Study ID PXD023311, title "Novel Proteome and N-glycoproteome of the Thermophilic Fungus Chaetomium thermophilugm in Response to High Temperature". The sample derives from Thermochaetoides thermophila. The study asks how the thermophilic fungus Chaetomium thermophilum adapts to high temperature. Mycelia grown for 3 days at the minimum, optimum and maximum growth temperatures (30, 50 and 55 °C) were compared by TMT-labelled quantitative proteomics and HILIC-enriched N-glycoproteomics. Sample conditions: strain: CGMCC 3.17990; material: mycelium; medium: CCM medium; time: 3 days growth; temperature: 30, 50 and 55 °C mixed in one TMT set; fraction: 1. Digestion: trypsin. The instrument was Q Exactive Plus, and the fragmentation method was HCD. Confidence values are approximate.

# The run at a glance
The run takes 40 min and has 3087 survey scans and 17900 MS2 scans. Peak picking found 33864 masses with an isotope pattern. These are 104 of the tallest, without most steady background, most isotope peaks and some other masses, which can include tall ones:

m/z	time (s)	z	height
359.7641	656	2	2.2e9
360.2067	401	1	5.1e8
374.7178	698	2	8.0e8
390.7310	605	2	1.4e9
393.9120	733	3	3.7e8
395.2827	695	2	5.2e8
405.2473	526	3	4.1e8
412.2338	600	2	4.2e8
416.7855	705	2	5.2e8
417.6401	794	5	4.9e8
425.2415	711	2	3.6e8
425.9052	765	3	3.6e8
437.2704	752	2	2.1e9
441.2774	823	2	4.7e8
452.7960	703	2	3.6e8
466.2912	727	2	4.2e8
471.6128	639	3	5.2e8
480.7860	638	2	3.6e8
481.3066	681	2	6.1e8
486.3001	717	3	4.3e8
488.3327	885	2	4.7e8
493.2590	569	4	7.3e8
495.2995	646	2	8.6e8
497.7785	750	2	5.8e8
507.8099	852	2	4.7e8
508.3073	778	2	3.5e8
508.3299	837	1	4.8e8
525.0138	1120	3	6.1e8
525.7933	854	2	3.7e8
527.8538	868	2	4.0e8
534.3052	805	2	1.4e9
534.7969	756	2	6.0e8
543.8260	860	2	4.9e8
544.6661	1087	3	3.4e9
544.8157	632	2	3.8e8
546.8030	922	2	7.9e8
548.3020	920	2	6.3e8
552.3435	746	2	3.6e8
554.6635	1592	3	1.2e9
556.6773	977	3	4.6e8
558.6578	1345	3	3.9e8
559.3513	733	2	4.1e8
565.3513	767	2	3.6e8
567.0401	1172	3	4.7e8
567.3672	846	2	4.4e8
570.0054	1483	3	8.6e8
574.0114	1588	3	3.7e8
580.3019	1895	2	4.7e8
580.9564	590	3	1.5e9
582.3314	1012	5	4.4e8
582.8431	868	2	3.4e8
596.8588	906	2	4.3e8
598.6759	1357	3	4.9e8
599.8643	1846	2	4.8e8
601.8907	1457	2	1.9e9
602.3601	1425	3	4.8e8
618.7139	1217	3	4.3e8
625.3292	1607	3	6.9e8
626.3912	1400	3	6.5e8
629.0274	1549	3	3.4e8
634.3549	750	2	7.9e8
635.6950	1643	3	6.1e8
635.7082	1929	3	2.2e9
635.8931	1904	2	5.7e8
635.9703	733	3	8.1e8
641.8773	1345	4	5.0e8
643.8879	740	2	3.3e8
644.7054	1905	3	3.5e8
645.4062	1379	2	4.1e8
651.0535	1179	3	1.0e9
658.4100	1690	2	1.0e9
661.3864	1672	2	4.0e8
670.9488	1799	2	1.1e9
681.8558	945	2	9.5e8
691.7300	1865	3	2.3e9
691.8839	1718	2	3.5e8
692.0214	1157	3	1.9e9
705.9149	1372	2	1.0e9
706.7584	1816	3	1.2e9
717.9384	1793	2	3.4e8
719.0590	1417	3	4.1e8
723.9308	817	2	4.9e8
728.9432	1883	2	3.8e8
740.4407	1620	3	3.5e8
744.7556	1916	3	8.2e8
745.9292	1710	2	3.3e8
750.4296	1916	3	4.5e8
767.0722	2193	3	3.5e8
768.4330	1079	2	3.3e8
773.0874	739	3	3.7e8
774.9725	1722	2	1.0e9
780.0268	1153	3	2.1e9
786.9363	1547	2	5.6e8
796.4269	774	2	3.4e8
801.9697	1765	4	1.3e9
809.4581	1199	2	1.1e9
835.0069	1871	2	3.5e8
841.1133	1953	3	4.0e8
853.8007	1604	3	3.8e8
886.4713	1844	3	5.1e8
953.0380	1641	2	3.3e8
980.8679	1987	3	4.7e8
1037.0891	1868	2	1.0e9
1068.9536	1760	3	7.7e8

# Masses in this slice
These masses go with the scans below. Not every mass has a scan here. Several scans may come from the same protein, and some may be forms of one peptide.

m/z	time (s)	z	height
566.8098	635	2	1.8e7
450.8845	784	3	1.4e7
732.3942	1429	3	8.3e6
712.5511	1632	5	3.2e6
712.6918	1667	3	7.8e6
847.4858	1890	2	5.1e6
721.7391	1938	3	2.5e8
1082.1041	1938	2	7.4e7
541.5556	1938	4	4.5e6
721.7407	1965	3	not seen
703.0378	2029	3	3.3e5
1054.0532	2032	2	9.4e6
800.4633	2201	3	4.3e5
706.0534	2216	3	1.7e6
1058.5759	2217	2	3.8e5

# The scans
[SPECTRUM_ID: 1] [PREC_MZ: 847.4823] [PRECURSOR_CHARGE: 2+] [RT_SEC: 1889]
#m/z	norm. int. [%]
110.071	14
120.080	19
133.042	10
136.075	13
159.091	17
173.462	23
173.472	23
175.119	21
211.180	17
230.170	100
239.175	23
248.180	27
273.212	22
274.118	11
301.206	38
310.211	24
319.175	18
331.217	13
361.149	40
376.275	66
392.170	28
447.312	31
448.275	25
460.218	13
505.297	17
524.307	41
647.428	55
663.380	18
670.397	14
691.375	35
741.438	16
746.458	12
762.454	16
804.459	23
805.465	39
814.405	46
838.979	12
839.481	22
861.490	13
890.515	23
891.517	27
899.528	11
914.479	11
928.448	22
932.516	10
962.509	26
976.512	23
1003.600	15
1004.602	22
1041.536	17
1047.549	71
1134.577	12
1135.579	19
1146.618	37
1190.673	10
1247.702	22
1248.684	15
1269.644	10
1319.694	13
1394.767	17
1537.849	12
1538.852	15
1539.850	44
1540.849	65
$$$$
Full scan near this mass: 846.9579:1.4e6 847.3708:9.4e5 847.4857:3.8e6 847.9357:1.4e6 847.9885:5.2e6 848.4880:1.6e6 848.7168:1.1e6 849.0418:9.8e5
Candidate: (+229.16)-AFGWIQDSIAK(+229.16) (prob. 99%)
From: ATPase-like protein (CTHT_0069260, G0SHA0, Chaetomium thermophilum)
Explained peaks: 120.080 [imm F], 159.091 [imm W], 230.170 [tag ion], 273.212 [a1], 301.206 [b1], 376.275 [y1], 447.312 [y2], 448.275 [b2], 505.297 [b3], 647.428 [y4], 663.380 [a4], 691.375 [b4], 762.454 [y5], 804.459 [b5], 838.979 [precursor-NH3++], 839.481 [precursor-NH3++ M+1], 890.515 [y6], 932.516 [b6], 1003.600 [y7], 1047.549 [b7], 1134.577 [b8]

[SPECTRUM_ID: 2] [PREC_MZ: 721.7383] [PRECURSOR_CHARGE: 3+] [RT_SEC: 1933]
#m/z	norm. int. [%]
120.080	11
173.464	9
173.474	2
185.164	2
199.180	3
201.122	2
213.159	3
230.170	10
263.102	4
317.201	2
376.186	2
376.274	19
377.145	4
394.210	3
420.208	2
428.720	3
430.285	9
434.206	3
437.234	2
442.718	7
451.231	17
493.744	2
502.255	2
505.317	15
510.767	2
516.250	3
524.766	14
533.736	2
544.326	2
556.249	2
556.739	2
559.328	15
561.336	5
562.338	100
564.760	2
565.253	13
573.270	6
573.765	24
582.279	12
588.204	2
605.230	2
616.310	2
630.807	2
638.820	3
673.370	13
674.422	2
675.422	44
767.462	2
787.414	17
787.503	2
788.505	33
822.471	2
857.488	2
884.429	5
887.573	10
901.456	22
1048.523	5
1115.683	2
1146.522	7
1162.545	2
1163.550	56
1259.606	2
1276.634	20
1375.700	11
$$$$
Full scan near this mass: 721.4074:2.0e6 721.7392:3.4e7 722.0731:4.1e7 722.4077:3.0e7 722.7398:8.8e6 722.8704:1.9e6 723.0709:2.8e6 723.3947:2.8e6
Candidate: (+229.16)-SLENNNFDLVILGEK(+229.16) (prob. 99%)
From: ATP synthase subunit gamma (CTHT_0057740, G0SCM3, Chaetomium thermophilum)
Explained peaks: 120.080 [imm F], 185.164 [int. LV-CO], 213.159 [int. LV], 230.170 [tag ion], 263.102 [int. FD], 317.201 [b1], 376.186 [int. FDL], 376.274 [y1], 377.145 [int. NFD], 430.285 [b2], 505.317 [y2], 544.326 [y3-H2O], 559.328 [b3], 562.338 [y3], 673.370 [b4], 675.422 [y4], 787.414 [b5], 788.505 [y5], 884.429 [b6-NH3], 887.573 [y6], 901.456 [b6], 1048.523 [b7], 1115.683 [y8], 1146.522 [b8-NH3], 1163.550 [b8], 1259.606 [b9-NH3], 1276.634 [b9], 1375.700 [b10]

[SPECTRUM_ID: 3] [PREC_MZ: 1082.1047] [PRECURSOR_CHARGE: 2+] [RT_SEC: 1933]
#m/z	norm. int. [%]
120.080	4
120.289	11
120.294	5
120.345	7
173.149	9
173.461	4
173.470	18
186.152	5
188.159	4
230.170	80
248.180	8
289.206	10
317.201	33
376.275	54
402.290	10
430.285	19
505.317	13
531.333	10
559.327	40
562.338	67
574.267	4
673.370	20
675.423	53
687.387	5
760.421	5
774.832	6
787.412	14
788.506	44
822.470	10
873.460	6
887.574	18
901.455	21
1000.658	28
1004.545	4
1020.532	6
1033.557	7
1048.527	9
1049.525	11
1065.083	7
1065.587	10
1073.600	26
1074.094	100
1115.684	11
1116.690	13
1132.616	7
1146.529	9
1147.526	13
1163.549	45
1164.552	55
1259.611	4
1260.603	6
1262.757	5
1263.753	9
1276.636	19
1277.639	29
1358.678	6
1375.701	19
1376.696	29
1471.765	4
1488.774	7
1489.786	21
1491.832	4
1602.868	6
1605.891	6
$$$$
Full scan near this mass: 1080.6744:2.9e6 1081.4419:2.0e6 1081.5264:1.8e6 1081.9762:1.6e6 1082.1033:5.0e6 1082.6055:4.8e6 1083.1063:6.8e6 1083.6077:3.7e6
Same neutral mass as scan 2, in a different charge state and at about the same time. Recurring here: that scan's b10, y1, y2, y3, y4, y5, y6 and y8.
Candidate: (+229.16)-SLENNNFDLVILGEK(+229.16) (prob. 99%)
From: ATP synthase subunit gamma (CTHT_0057740, G0SCM3, Chaetomium thermophilum)
Explained peaks: 120.080 [imm F], 230.170 [tag ion], 289.206 [a1], 317.201 [b1], 376.275 [y1], 402.290 [a2], 430.285 [b2], 505.317 [y2], 531.333 [a3], 559.327 [b3], 562.338 [y3], 673.370 [b4], 675.423 [y4], 787.412 [b5], 788.506 [y5], 873.460 [a6], 887.574 [y6], 901.455 [b6], 1000.658 [y7], 1020.532 [a7], 1048.527 [b7], 1049.525 [b7 M+1], 1073.600 [precursor-NH3++], 1115.684 [y8], 1116.690 [y8 M+1], 1146.529 [b8-NH3], 1147.526 [b8-NH3 M+1], 1163.549 [b8], 1164.552 [b8 M+1], 1259.611 [b9-NH3], 1262.757 [y9], 1276.636 [b9], 1277.639 [b9 M+1], 1358.678 [b10-NH3], 1375.701 [b10], 1376.696 [b10 M+1], 1471.765 [b11-NH3], 1488.774 [b11]

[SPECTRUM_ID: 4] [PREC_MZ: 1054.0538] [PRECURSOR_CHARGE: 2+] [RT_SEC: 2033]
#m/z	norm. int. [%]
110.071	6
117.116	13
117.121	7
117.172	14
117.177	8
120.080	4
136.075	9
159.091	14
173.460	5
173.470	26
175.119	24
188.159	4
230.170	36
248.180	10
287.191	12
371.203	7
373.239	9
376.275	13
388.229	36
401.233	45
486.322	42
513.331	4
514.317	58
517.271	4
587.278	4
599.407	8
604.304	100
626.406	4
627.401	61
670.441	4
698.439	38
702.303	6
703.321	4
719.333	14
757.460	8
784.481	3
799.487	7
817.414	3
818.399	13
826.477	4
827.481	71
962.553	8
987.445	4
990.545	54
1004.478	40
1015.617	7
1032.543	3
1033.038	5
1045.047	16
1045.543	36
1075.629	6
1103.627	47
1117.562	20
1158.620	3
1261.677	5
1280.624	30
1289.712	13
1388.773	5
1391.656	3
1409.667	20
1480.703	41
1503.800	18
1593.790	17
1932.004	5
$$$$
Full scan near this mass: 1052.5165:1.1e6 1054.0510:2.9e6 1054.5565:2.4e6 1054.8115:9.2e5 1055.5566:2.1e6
Candidate: (+229.16)-GNIIAEYIWVDSEGGVR (prob. 99%)
From: Glutamine synthetase (CTHT_0062540, G0SE59, Chaetomium thermophilum)
Explained peaks: 136.075 [imm Y], 159.091 [imm W], 175.119 [y1], 230.170 [tag ion], 287.191 [b1], 371.203 [y4-NH3], 373.239 [a2], 388.229 [y4], 401.233 [b2], 486.322 [a3], 514.317 [b3], 517.271 [y5], 587.278 [y6-NH3], 599.407 [a4], 604.304 [y6], 627.401 [b4], 670.441 [a5], 698.439 [b5], 702.303 [y7-NH3], 719.333 [y7], 799.487 [a6], 818.399 [y8], 827.481 [b6], 962.553 [a7], 987.445 [y9-NH3], 990.545 [b7], 1004.478 [y9], 1045.047 [precursor-H2O++], 1045.543 [precursor-NH3++], 1075.629 [a8], 1103.627 [b8], 1117.562 [y10], 1280.624 [y11], 1289.712 [b9], 1388.773 [b10], 1391.656 [y12-H2O], 1409.667 [y12], 1480.703 [y13], 1503.800 [b11], 1593.790 [y14]

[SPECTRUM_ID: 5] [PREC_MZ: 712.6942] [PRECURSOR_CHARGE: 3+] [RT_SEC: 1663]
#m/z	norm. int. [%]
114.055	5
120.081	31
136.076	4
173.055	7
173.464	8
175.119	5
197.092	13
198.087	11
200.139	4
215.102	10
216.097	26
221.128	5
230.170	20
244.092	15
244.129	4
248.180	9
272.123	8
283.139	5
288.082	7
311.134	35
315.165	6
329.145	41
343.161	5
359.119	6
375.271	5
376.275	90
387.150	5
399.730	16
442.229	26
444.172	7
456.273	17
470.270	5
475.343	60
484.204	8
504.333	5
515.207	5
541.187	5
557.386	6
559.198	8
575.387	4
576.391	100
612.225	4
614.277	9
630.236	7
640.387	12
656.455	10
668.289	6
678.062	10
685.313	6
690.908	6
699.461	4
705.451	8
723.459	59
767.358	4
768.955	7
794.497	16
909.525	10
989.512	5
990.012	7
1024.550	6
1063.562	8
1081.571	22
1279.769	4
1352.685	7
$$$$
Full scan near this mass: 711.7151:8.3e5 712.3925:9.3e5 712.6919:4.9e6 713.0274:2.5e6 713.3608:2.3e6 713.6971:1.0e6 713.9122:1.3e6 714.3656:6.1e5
Candidate: unknown

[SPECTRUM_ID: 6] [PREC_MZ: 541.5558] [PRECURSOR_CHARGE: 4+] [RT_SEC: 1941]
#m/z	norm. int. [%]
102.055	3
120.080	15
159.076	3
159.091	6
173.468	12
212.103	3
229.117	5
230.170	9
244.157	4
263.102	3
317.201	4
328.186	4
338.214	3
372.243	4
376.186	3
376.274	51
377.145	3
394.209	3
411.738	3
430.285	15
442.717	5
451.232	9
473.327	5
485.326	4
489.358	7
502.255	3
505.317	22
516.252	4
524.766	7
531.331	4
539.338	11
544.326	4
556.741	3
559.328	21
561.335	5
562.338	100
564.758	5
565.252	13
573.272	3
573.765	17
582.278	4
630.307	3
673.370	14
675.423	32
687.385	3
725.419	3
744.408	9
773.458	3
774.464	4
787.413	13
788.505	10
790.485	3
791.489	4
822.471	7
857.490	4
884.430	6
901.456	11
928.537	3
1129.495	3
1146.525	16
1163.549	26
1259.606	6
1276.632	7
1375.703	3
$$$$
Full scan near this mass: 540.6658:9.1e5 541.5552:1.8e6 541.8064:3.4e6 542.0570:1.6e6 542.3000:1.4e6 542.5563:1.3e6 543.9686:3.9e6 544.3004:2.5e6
Same neutral mass as scan 3, at another charge and at about the same time. The peaks in common include that scan's b8, b9, b10, y1, y2, y3, y4 and y5.
Candidate: (+229.16)-SLENNNFDLVILGEK(+229.16) (prob. 99%)
From: ATP synthase subunit gamma (CTHT_0057740, G0SCM3, Chaetomium thermophilum)
Explained peaks: 102.055 [imm E], 120.080 [imm F], 229.117 [int. DL], 230.170 [tag ion], 244.157 [y2-H2O++], 263.102 [int. FD], 317.201 [b1], 328.186 [int. DLV], 338.214 [y4++], 376.186 [int. FDL], 376.274 [y1], 377.145 [int. NFD], 430.285 [b2], 505.317 [y2], 531.331 [a3], 544.326 [y3-H2O], 559.328 [b3], 562.338 [y3], 673.370 [b4], 675.423 [y4], 787.413 [b5], 788.505 [y5], 884.430 [b6-NH3], 901.456 [b6], 1146.525 [b8-NH3], 1163.549 [b8], 1259.606 [b9-NH3], 1276.632 [b9], 1375.703 [b10]

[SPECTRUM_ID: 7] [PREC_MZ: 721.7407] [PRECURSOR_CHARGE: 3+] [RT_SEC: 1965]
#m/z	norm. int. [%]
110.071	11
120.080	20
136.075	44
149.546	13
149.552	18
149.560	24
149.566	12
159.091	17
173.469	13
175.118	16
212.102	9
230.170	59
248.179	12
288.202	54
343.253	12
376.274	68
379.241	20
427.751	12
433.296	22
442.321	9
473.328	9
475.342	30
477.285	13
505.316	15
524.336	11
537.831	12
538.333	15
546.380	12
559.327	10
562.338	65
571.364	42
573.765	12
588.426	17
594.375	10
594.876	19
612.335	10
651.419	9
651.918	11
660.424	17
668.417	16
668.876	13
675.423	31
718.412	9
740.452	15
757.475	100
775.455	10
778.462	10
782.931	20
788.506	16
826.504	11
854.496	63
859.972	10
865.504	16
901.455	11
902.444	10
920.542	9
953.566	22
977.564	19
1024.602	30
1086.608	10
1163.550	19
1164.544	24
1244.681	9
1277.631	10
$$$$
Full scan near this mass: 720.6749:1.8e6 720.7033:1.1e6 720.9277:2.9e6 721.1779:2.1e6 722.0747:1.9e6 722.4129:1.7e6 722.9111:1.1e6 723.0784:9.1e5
Same neutral mass as scan 3, at another charge. Shared peaks include that scan's b3, b6, b8, y1, y2, y3, y4 and y5.
Candidate: (+229.16)-SLENNNFDLVILGEK(+229.16) (prob. 98%)
From: ATP synthase subunit gamma (CTHT_0057740, G0SCM3, Chaetomium thermophilum)
Explained peaks: 120.080 [imm F], 230.170 [tag ion], 376.274 [y1], 505.316 [y2], 559.327 [b3], 562.338 [y3], 675.423 [y4], 788.506 [y5], 901.455 [b6], 1163.550 [b8], 1164.544 [b8 M+1]

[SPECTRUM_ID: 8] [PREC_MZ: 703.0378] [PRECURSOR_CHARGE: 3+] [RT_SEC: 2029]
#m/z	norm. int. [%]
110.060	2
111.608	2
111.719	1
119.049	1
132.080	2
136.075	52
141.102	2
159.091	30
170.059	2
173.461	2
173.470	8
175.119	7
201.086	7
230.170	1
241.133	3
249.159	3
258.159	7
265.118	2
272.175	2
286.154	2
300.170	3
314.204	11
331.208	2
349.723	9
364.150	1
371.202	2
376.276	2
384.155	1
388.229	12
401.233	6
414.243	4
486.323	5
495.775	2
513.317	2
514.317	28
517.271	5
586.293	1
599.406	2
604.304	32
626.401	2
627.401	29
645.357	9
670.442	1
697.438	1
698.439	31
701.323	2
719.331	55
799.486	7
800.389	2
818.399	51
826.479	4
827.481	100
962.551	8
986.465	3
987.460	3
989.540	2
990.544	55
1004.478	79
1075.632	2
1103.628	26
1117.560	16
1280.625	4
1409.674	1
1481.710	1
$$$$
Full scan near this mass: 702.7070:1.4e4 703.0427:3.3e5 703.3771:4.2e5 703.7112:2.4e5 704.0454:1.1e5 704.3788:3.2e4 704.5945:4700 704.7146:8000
Same neutral mass as scan 4, in a different charge state and at about the same time. Shared peaks include scan 4's y5, y6, y7, y8, y9, y10, y11 and y12.
Candidate: (+229.16)-GNIIAEYIWVDSEGGVR (prob. 99%)
From: Glutamine synthetase (CTHT_0062540, G0SE59, Chaetomium thermophilum)
Explained peaks: 136.075 [imm Y], 159.091 [imm W], 175.119 [y1], 201.086 [int. AE], 230.170 [tag ion], 258.159 [int. WV-CO], 272.175 [int. IW-CO], 286.154 [int. WV], 300.170 [int. IW], 331.208 [y3], 364.150 [int. AEY], 371.202 [y4-NH3], 388.229 [y4], 401.233 [b2], 486.323 [a3], 514.317 [b3], 517.271 [y5], 586.293 [y6-H2O], 599.406 [a4], 604.304 [y6], 627.401 [b4], 670.442 [a5], 698.439 [b5], 701.323 [y7-H2O], 719.331 [y7], 799.486 [a6], 800.389 [y8-H2O], 818.399 [y8], 827.481 [b6], 962.551 [a7], 986.465 [y9-H2O], 987.460 [y9-NH3], 990.544 [b7], 1004.478 [y9], 1075.632 [a8], 1103.628 [b8], 1117.560 [y10], 1280.625 [y11], 1409.674 [y12]

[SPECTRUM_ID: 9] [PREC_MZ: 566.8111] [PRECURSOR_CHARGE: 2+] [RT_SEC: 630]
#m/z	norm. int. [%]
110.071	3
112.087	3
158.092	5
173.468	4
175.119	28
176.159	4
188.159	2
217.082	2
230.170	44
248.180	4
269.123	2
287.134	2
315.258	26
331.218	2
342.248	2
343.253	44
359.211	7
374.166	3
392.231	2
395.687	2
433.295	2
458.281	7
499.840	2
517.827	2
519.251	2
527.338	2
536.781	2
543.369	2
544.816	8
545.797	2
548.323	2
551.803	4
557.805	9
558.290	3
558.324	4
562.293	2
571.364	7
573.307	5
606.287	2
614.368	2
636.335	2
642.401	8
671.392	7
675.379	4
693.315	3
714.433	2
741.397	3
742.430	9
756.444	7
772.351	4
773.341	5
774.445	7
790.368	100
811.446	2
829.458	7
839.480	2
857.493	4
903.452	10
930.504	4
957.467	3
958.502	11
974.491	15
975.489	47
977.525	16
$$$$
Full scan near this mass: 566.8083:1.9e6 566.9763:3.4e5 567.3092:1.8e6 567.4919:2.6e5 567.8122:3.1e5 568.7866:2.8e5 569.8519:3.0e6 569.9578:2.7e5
Candidate: (+229.16)-LPSSGASER (prob. 99%)
From: TAP42-like protein (CTHT_0032550, G0S579, Chaetomium thermophilum)
Explained peaks: 112.087 [imm R-NH3], 158.092 [y1-NH3], 175.119 [y1], 217.082 [int. SE], 230.170 [tag ion], 287.134 [y2-NH3], 315.258 [a1], 343.253 [b1], 374.166 [y3-NH3], 395.687 [y8++], 519.251 [y5], 527.338 [b3], 557.805 [precursor-H2O++], 606.287 [y6], 614.368 [b4], 671.392 [b5], 693.315 [y7], 714.433 [a6], 742.430 [b6], 772.351 [y8-H2O], 773.341 [y8-NH3], 790.368 [y8], 811.446 [b7-H2O], 829.458 [b7], 930.504 [a8], 958.502 [b8]
Probable second peptide in the scan: (+229.16)-EVIANTTR/2 at m/z 566.83, with 458.281 [b2], 562.293 [y5], 571.364 [b3], 642.401 [b4], 675.379 [y6], 756.444 [b5], 774.445 [y7], 857.493 [b6]

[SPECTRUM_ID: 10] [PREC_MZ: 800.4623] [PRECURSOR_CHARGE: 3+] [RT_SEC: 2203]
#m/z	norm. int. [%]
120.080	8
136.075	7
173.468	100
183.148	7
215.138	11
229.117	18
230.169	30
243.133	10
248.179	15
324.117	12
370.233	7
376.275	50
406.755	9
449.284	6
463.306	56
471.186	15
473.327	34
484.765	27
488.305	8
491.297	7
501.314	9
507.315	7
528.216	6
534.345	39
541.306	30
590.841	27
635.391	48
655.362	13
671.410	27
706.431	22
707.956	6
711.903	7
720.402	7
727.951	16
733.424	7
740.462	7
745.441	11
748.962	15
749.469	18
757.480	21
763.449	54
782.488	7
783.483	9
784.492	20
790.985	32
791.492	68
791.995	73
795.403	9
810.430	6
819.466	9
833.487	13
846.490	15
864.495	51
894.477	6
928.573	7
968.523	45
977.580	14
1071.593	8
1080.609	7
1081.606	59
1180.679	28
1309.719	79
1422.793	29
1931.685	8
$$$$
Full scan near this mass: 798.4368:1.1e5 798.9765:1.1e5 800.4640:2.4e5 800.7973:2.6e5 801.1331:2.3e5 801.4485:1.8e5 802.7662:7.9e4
Candidate: (+229.16)-QAVITN(-17.03)ELVEIITGATASK(+229.16) (prob. 45%); (+229.16)-Q(-17.03)AVITNELVEIITGATASK(+229.16) (prob. 25%); none of these (prob. 30%)
From: ATP synthase subunit gamma (CTHT_0057740, G0SCM3, Chaetomium thermophilum), if the peptide is right
Explained peaks for the leading candidate: 215.138 [int. IT], 229.117 [int. VE], 230.169 [tag ion], 243.133 [int. EL], 376.275 [y1], 463.306 [y2], 534.345 [y3], 635.391 [y4], 706.431 [y5], 745.441 [y6-H2O], 763.449 [y6], 846.490 [y7-H2O], 864.495 [y7], 968.523 [b7], 977.580 [y8], 1081.606 [b8], 1180.679 [b9], 1309.719 [b10], 1422.793 [b11]

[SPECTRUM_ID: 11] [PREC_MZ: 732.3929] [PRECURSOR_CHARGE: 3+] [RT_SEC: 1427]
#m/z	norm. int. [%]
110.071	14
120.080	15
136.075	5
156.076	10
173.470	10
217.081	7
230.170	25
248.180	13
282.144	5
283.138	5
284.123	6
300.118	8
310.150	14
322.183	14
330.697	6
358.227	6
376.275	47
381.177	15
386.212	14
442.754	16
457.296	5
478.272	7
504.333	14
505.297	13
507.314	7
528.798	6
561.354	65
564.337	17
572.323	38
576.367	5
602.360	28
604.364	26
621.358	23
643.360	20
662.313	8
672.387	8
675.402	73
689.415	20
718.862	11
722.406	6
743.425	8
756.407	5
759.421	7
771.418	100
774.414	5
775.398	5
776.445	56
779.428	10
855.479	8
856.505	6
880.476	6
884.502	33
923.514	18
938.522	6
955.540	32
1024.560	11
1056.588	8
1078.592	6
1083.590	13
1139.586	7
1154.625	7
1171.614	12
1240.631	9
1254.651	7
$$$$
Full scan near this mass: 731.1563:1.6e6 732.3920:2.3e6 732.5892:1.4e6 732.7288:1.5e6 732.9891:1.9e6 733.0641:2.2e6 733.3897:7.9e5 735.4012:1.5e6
Candidate: (+229.16)-GGLDAQLATDTFSQGQK(+229.16) (prob. 99%)
From: ATPase-like protein (CTHT_0069260, G0SHA0, Chaetomium thermophilum)
Explained peaks: 120.080 [imm F], 217.081 [int. TD], 230.170 [tag ion], 376.275 [y1], 457.296 [b3], 504.333 [y2], 561.354 [y3], 572.323 [b4], 643.360 [b5], 672.387 [y4-NH3], 689.415 [y4], 743.425 [a6], 759.421 [y5-NH3], 771.418 [b6], 776.445 [y5], 856.505 [a7], 884.502 [b7], 923.514 [y6], 955.540 [b8], 1024.560 [y7], 1056.588 [b9], 1139.586 [y8], 1171.614 [b10], 1240.631 [y9], 1254.651 [b11-H2O]

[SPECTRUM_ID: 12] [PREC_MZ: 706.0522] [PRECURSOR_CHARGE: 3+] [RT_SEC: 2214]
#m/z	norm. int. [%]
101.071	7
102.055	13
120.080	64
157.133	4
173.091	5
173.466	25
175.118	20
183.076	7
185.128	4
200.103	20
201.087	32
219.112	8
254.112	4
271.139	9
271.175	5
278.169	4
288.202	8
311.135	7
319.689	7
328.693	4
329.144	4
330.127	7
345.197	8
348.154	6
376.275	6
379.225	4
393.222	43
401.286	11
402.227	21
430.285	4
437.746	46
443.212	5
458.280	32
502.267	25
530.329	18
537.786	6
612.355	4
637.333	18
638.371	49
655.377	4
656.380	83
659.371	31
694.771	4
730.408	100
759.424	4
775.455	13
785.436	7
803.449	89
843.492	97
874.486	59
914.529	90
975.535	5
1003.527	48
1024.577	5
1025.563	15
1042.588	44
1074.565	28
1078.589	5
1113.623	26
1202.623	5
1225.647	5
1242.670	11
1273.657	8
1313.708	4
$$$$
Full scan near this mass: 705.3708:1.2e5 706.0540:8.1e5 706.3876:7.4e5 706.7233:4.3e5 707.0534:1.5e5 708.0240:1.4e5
Candidate: (+229.16)-DLPTFAEAQAIAEQ(+0.98)IIR (prob. 99%)
From: ATP synthase subunit gamma (CTHT_0057740, G0SCM3, Chaetomium thermophilum)
Explained peaks: 101.071 [imm Q], 102.055 [imm E], 120.080 [imm F], 157.133 [int. AI-CO], 173.091 [int. AE-CO], 175.118 [y1], 183.076 [int. AE-H2O], 185.128 [int. AI], 200.103 [int. AQ], 201.087 [int. AE], 219.112 [int. FA], 271.139 [int. AQA], 271.175 [y2-NH3], 288.202 [y2], 311.135 [int. EAQ-H2O], 329.144 [int. EAQ], 330.127 [int. AEQ(+0.98)], 345.197 [b1], 348.154 [int. FAE], 401.286 [y3], 430.285 [a2], 443.212 [int. IAEQ(+0.98)], 458.280 [b2], 530.329 [y4], 638.371 [b4-H2O], 656.380 [b4], 659.371 [y5], 730.408 [y6], 775.455 [a5], 785.436 [b5-H2O], 803.449 [b5], 843.492 [y7], 874.486 [b6], 914.529 [y8], 975.535 [a7], 1003.527 [b7], 1024.577 [y9-H2O], 1025.563 [y9-NH3], 1042.588 [y9], 1074.565 [b8], 1113.623 [y10], 1202.623 [b9], 1225.647 [y11-NH3], 1242.670 [y11], 1273.657 [b10], 1313.708 [y12]

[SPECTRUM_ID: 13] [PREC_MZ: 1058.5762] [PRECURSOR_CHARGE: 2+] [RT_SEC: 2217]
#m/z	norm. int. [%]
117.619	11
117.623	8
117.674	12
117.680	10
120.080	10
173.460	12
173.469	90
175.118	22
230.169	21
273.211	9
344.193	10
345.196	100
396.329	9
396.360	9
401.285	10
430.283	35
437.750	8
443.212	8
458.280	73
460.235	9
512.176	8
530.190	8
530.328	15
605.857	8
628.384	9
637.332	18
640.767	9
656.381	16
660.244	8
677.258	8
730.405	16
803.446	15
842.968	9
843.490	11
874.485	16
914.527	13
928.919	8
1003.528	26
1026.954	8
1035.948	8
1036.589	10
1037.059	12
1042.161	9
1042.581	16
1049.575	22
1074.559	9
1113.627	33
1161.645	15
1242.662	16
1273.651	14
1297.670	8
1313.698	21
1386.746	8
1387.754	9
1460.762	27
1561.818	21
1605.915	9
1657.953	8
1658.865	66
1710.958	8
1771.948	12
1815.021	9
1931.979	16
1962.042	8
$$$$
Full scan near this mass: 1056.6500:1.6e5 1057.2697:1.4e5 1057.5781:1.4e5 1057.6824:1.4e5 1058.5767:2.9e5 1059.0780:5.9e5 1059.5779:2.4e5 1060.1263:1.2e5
Same neutral mass as scan 12, in a different charge state and at about the same time. The peaks in common include scan 12's y4, y6, y7, y8, y9, y10, y11 and y12.
Candidate: (+229.16)-DLPTFAEAQAIAEQ(+0.98)IIR (prob. 99%)
From: ATP synthase subunit gamma (CTHT_0057740, G0SCM3, Chaetomium thermophilum)
Explained peaks: 120.080 [imm F], 175.118 [y1], 230.169 [tag ion], 345.196 [b1], 401.285 [y3], 430.283 [a2], 443.212 [int. IAEQ(+0.98)], 458.280 [b2], 530.328 [y4], 628.384 [a4], 656.381 [b4], 730.405 [y6], 803.446 [b5], 843.490 [y7], 874.485 [b6], 914.527 [y8], 1003.528 [b7], 1042.581 [y9], 1049.575 [precursor-H2O++], 1074.559 [b8], 1113.627 [y10], 1242.662 [y11], 1273.651 [b10], 1313.698 [y12], 1386.746 [b11], 1387.754 [b11 M+1], 1460.762 [y13], 1561.818 [y14], 1658.865 [y15], 1771.948 [y16]

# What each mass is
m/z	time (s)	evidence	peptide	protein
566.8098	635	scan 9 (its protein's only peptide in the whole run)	(+229.16)-LPSSGASER	TAP42-like protein (G0S579) (rests on one peptide)
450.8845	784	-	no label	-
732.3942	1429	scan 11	(+229.16)-GGLDAQLATDTFSQGQK(+229.16)	ATPase-like protein (G0SHA0)
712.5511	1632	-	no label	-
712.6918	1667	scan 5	no label	-
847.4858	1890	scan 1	(+229.16)-AFGWIQDSIAK(+229.16)	ATPase-like protein (G0SHA0)
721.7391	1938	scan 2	(+229.16)-SLENNNFDLVILGEK(+229.16)	ATP synthase subunit gamma (G0SCM3)
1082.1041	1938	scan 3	(+229.16)-SLENNNFDLVILGEK(+229.16)	ATP synthase subunit gamma (G0SCM3)
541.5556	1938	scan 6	(+229.16)-SLENNNFDLVILGEK(+229.16)	ATP synthase subunit gamma (G0SCM3)
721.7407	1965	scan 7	(+229.16)-SLENNNFDLVILGEK(+229.16)	ATP synthase subunit gamma (G0SCM3)
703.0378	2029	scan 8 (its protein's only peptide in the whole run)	(+229.16)-GNIIAEYIWVDSEGGVR	Glutamine synthetase (G0SE59) (rests on one peptide)
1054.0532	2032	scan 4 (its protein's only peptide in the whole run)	(+229.16)-GNIIAEYIWVDSEGGVR	Glutamine synthetase (G0SE59) (rests on one peptide)
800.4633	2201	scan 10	(+229.16)-QAVITN(-17.03)ELVEIITGATASK(+229.16) (only a guess)	ATP synthase subunit gamma (G0SCM3), if the peptide is right
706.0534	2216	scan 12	(+229.16)-DLPTFAEAQAIAEQ(+0.98)IIR	ATP synthase subunit gamma (G0SCM3)
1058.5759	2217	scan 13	(+229.16)-DLPTFAEAQAIAEQ(+0.98)IIR	ATP synthase subunit gamma (G0SCM3)

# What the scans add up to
- Scans 1 and 11: 2 peptides of ATPase-like protein (CTHT_0069260, G0SHA0, Chaetomium thermophilum). These scans cover residues 1091-1101 and 1372-1388 of its 1504 residues.
- Scans 2, 3, 6, 7, 12 and 13: 2 peptides of ATP synthase subunit gamma (CTHT_0057740, G0SCM3, Chaetomium thermophilum). These scans cover residues 121-135 and 158-174 of its 298 residues. Scan 10 may belong here too.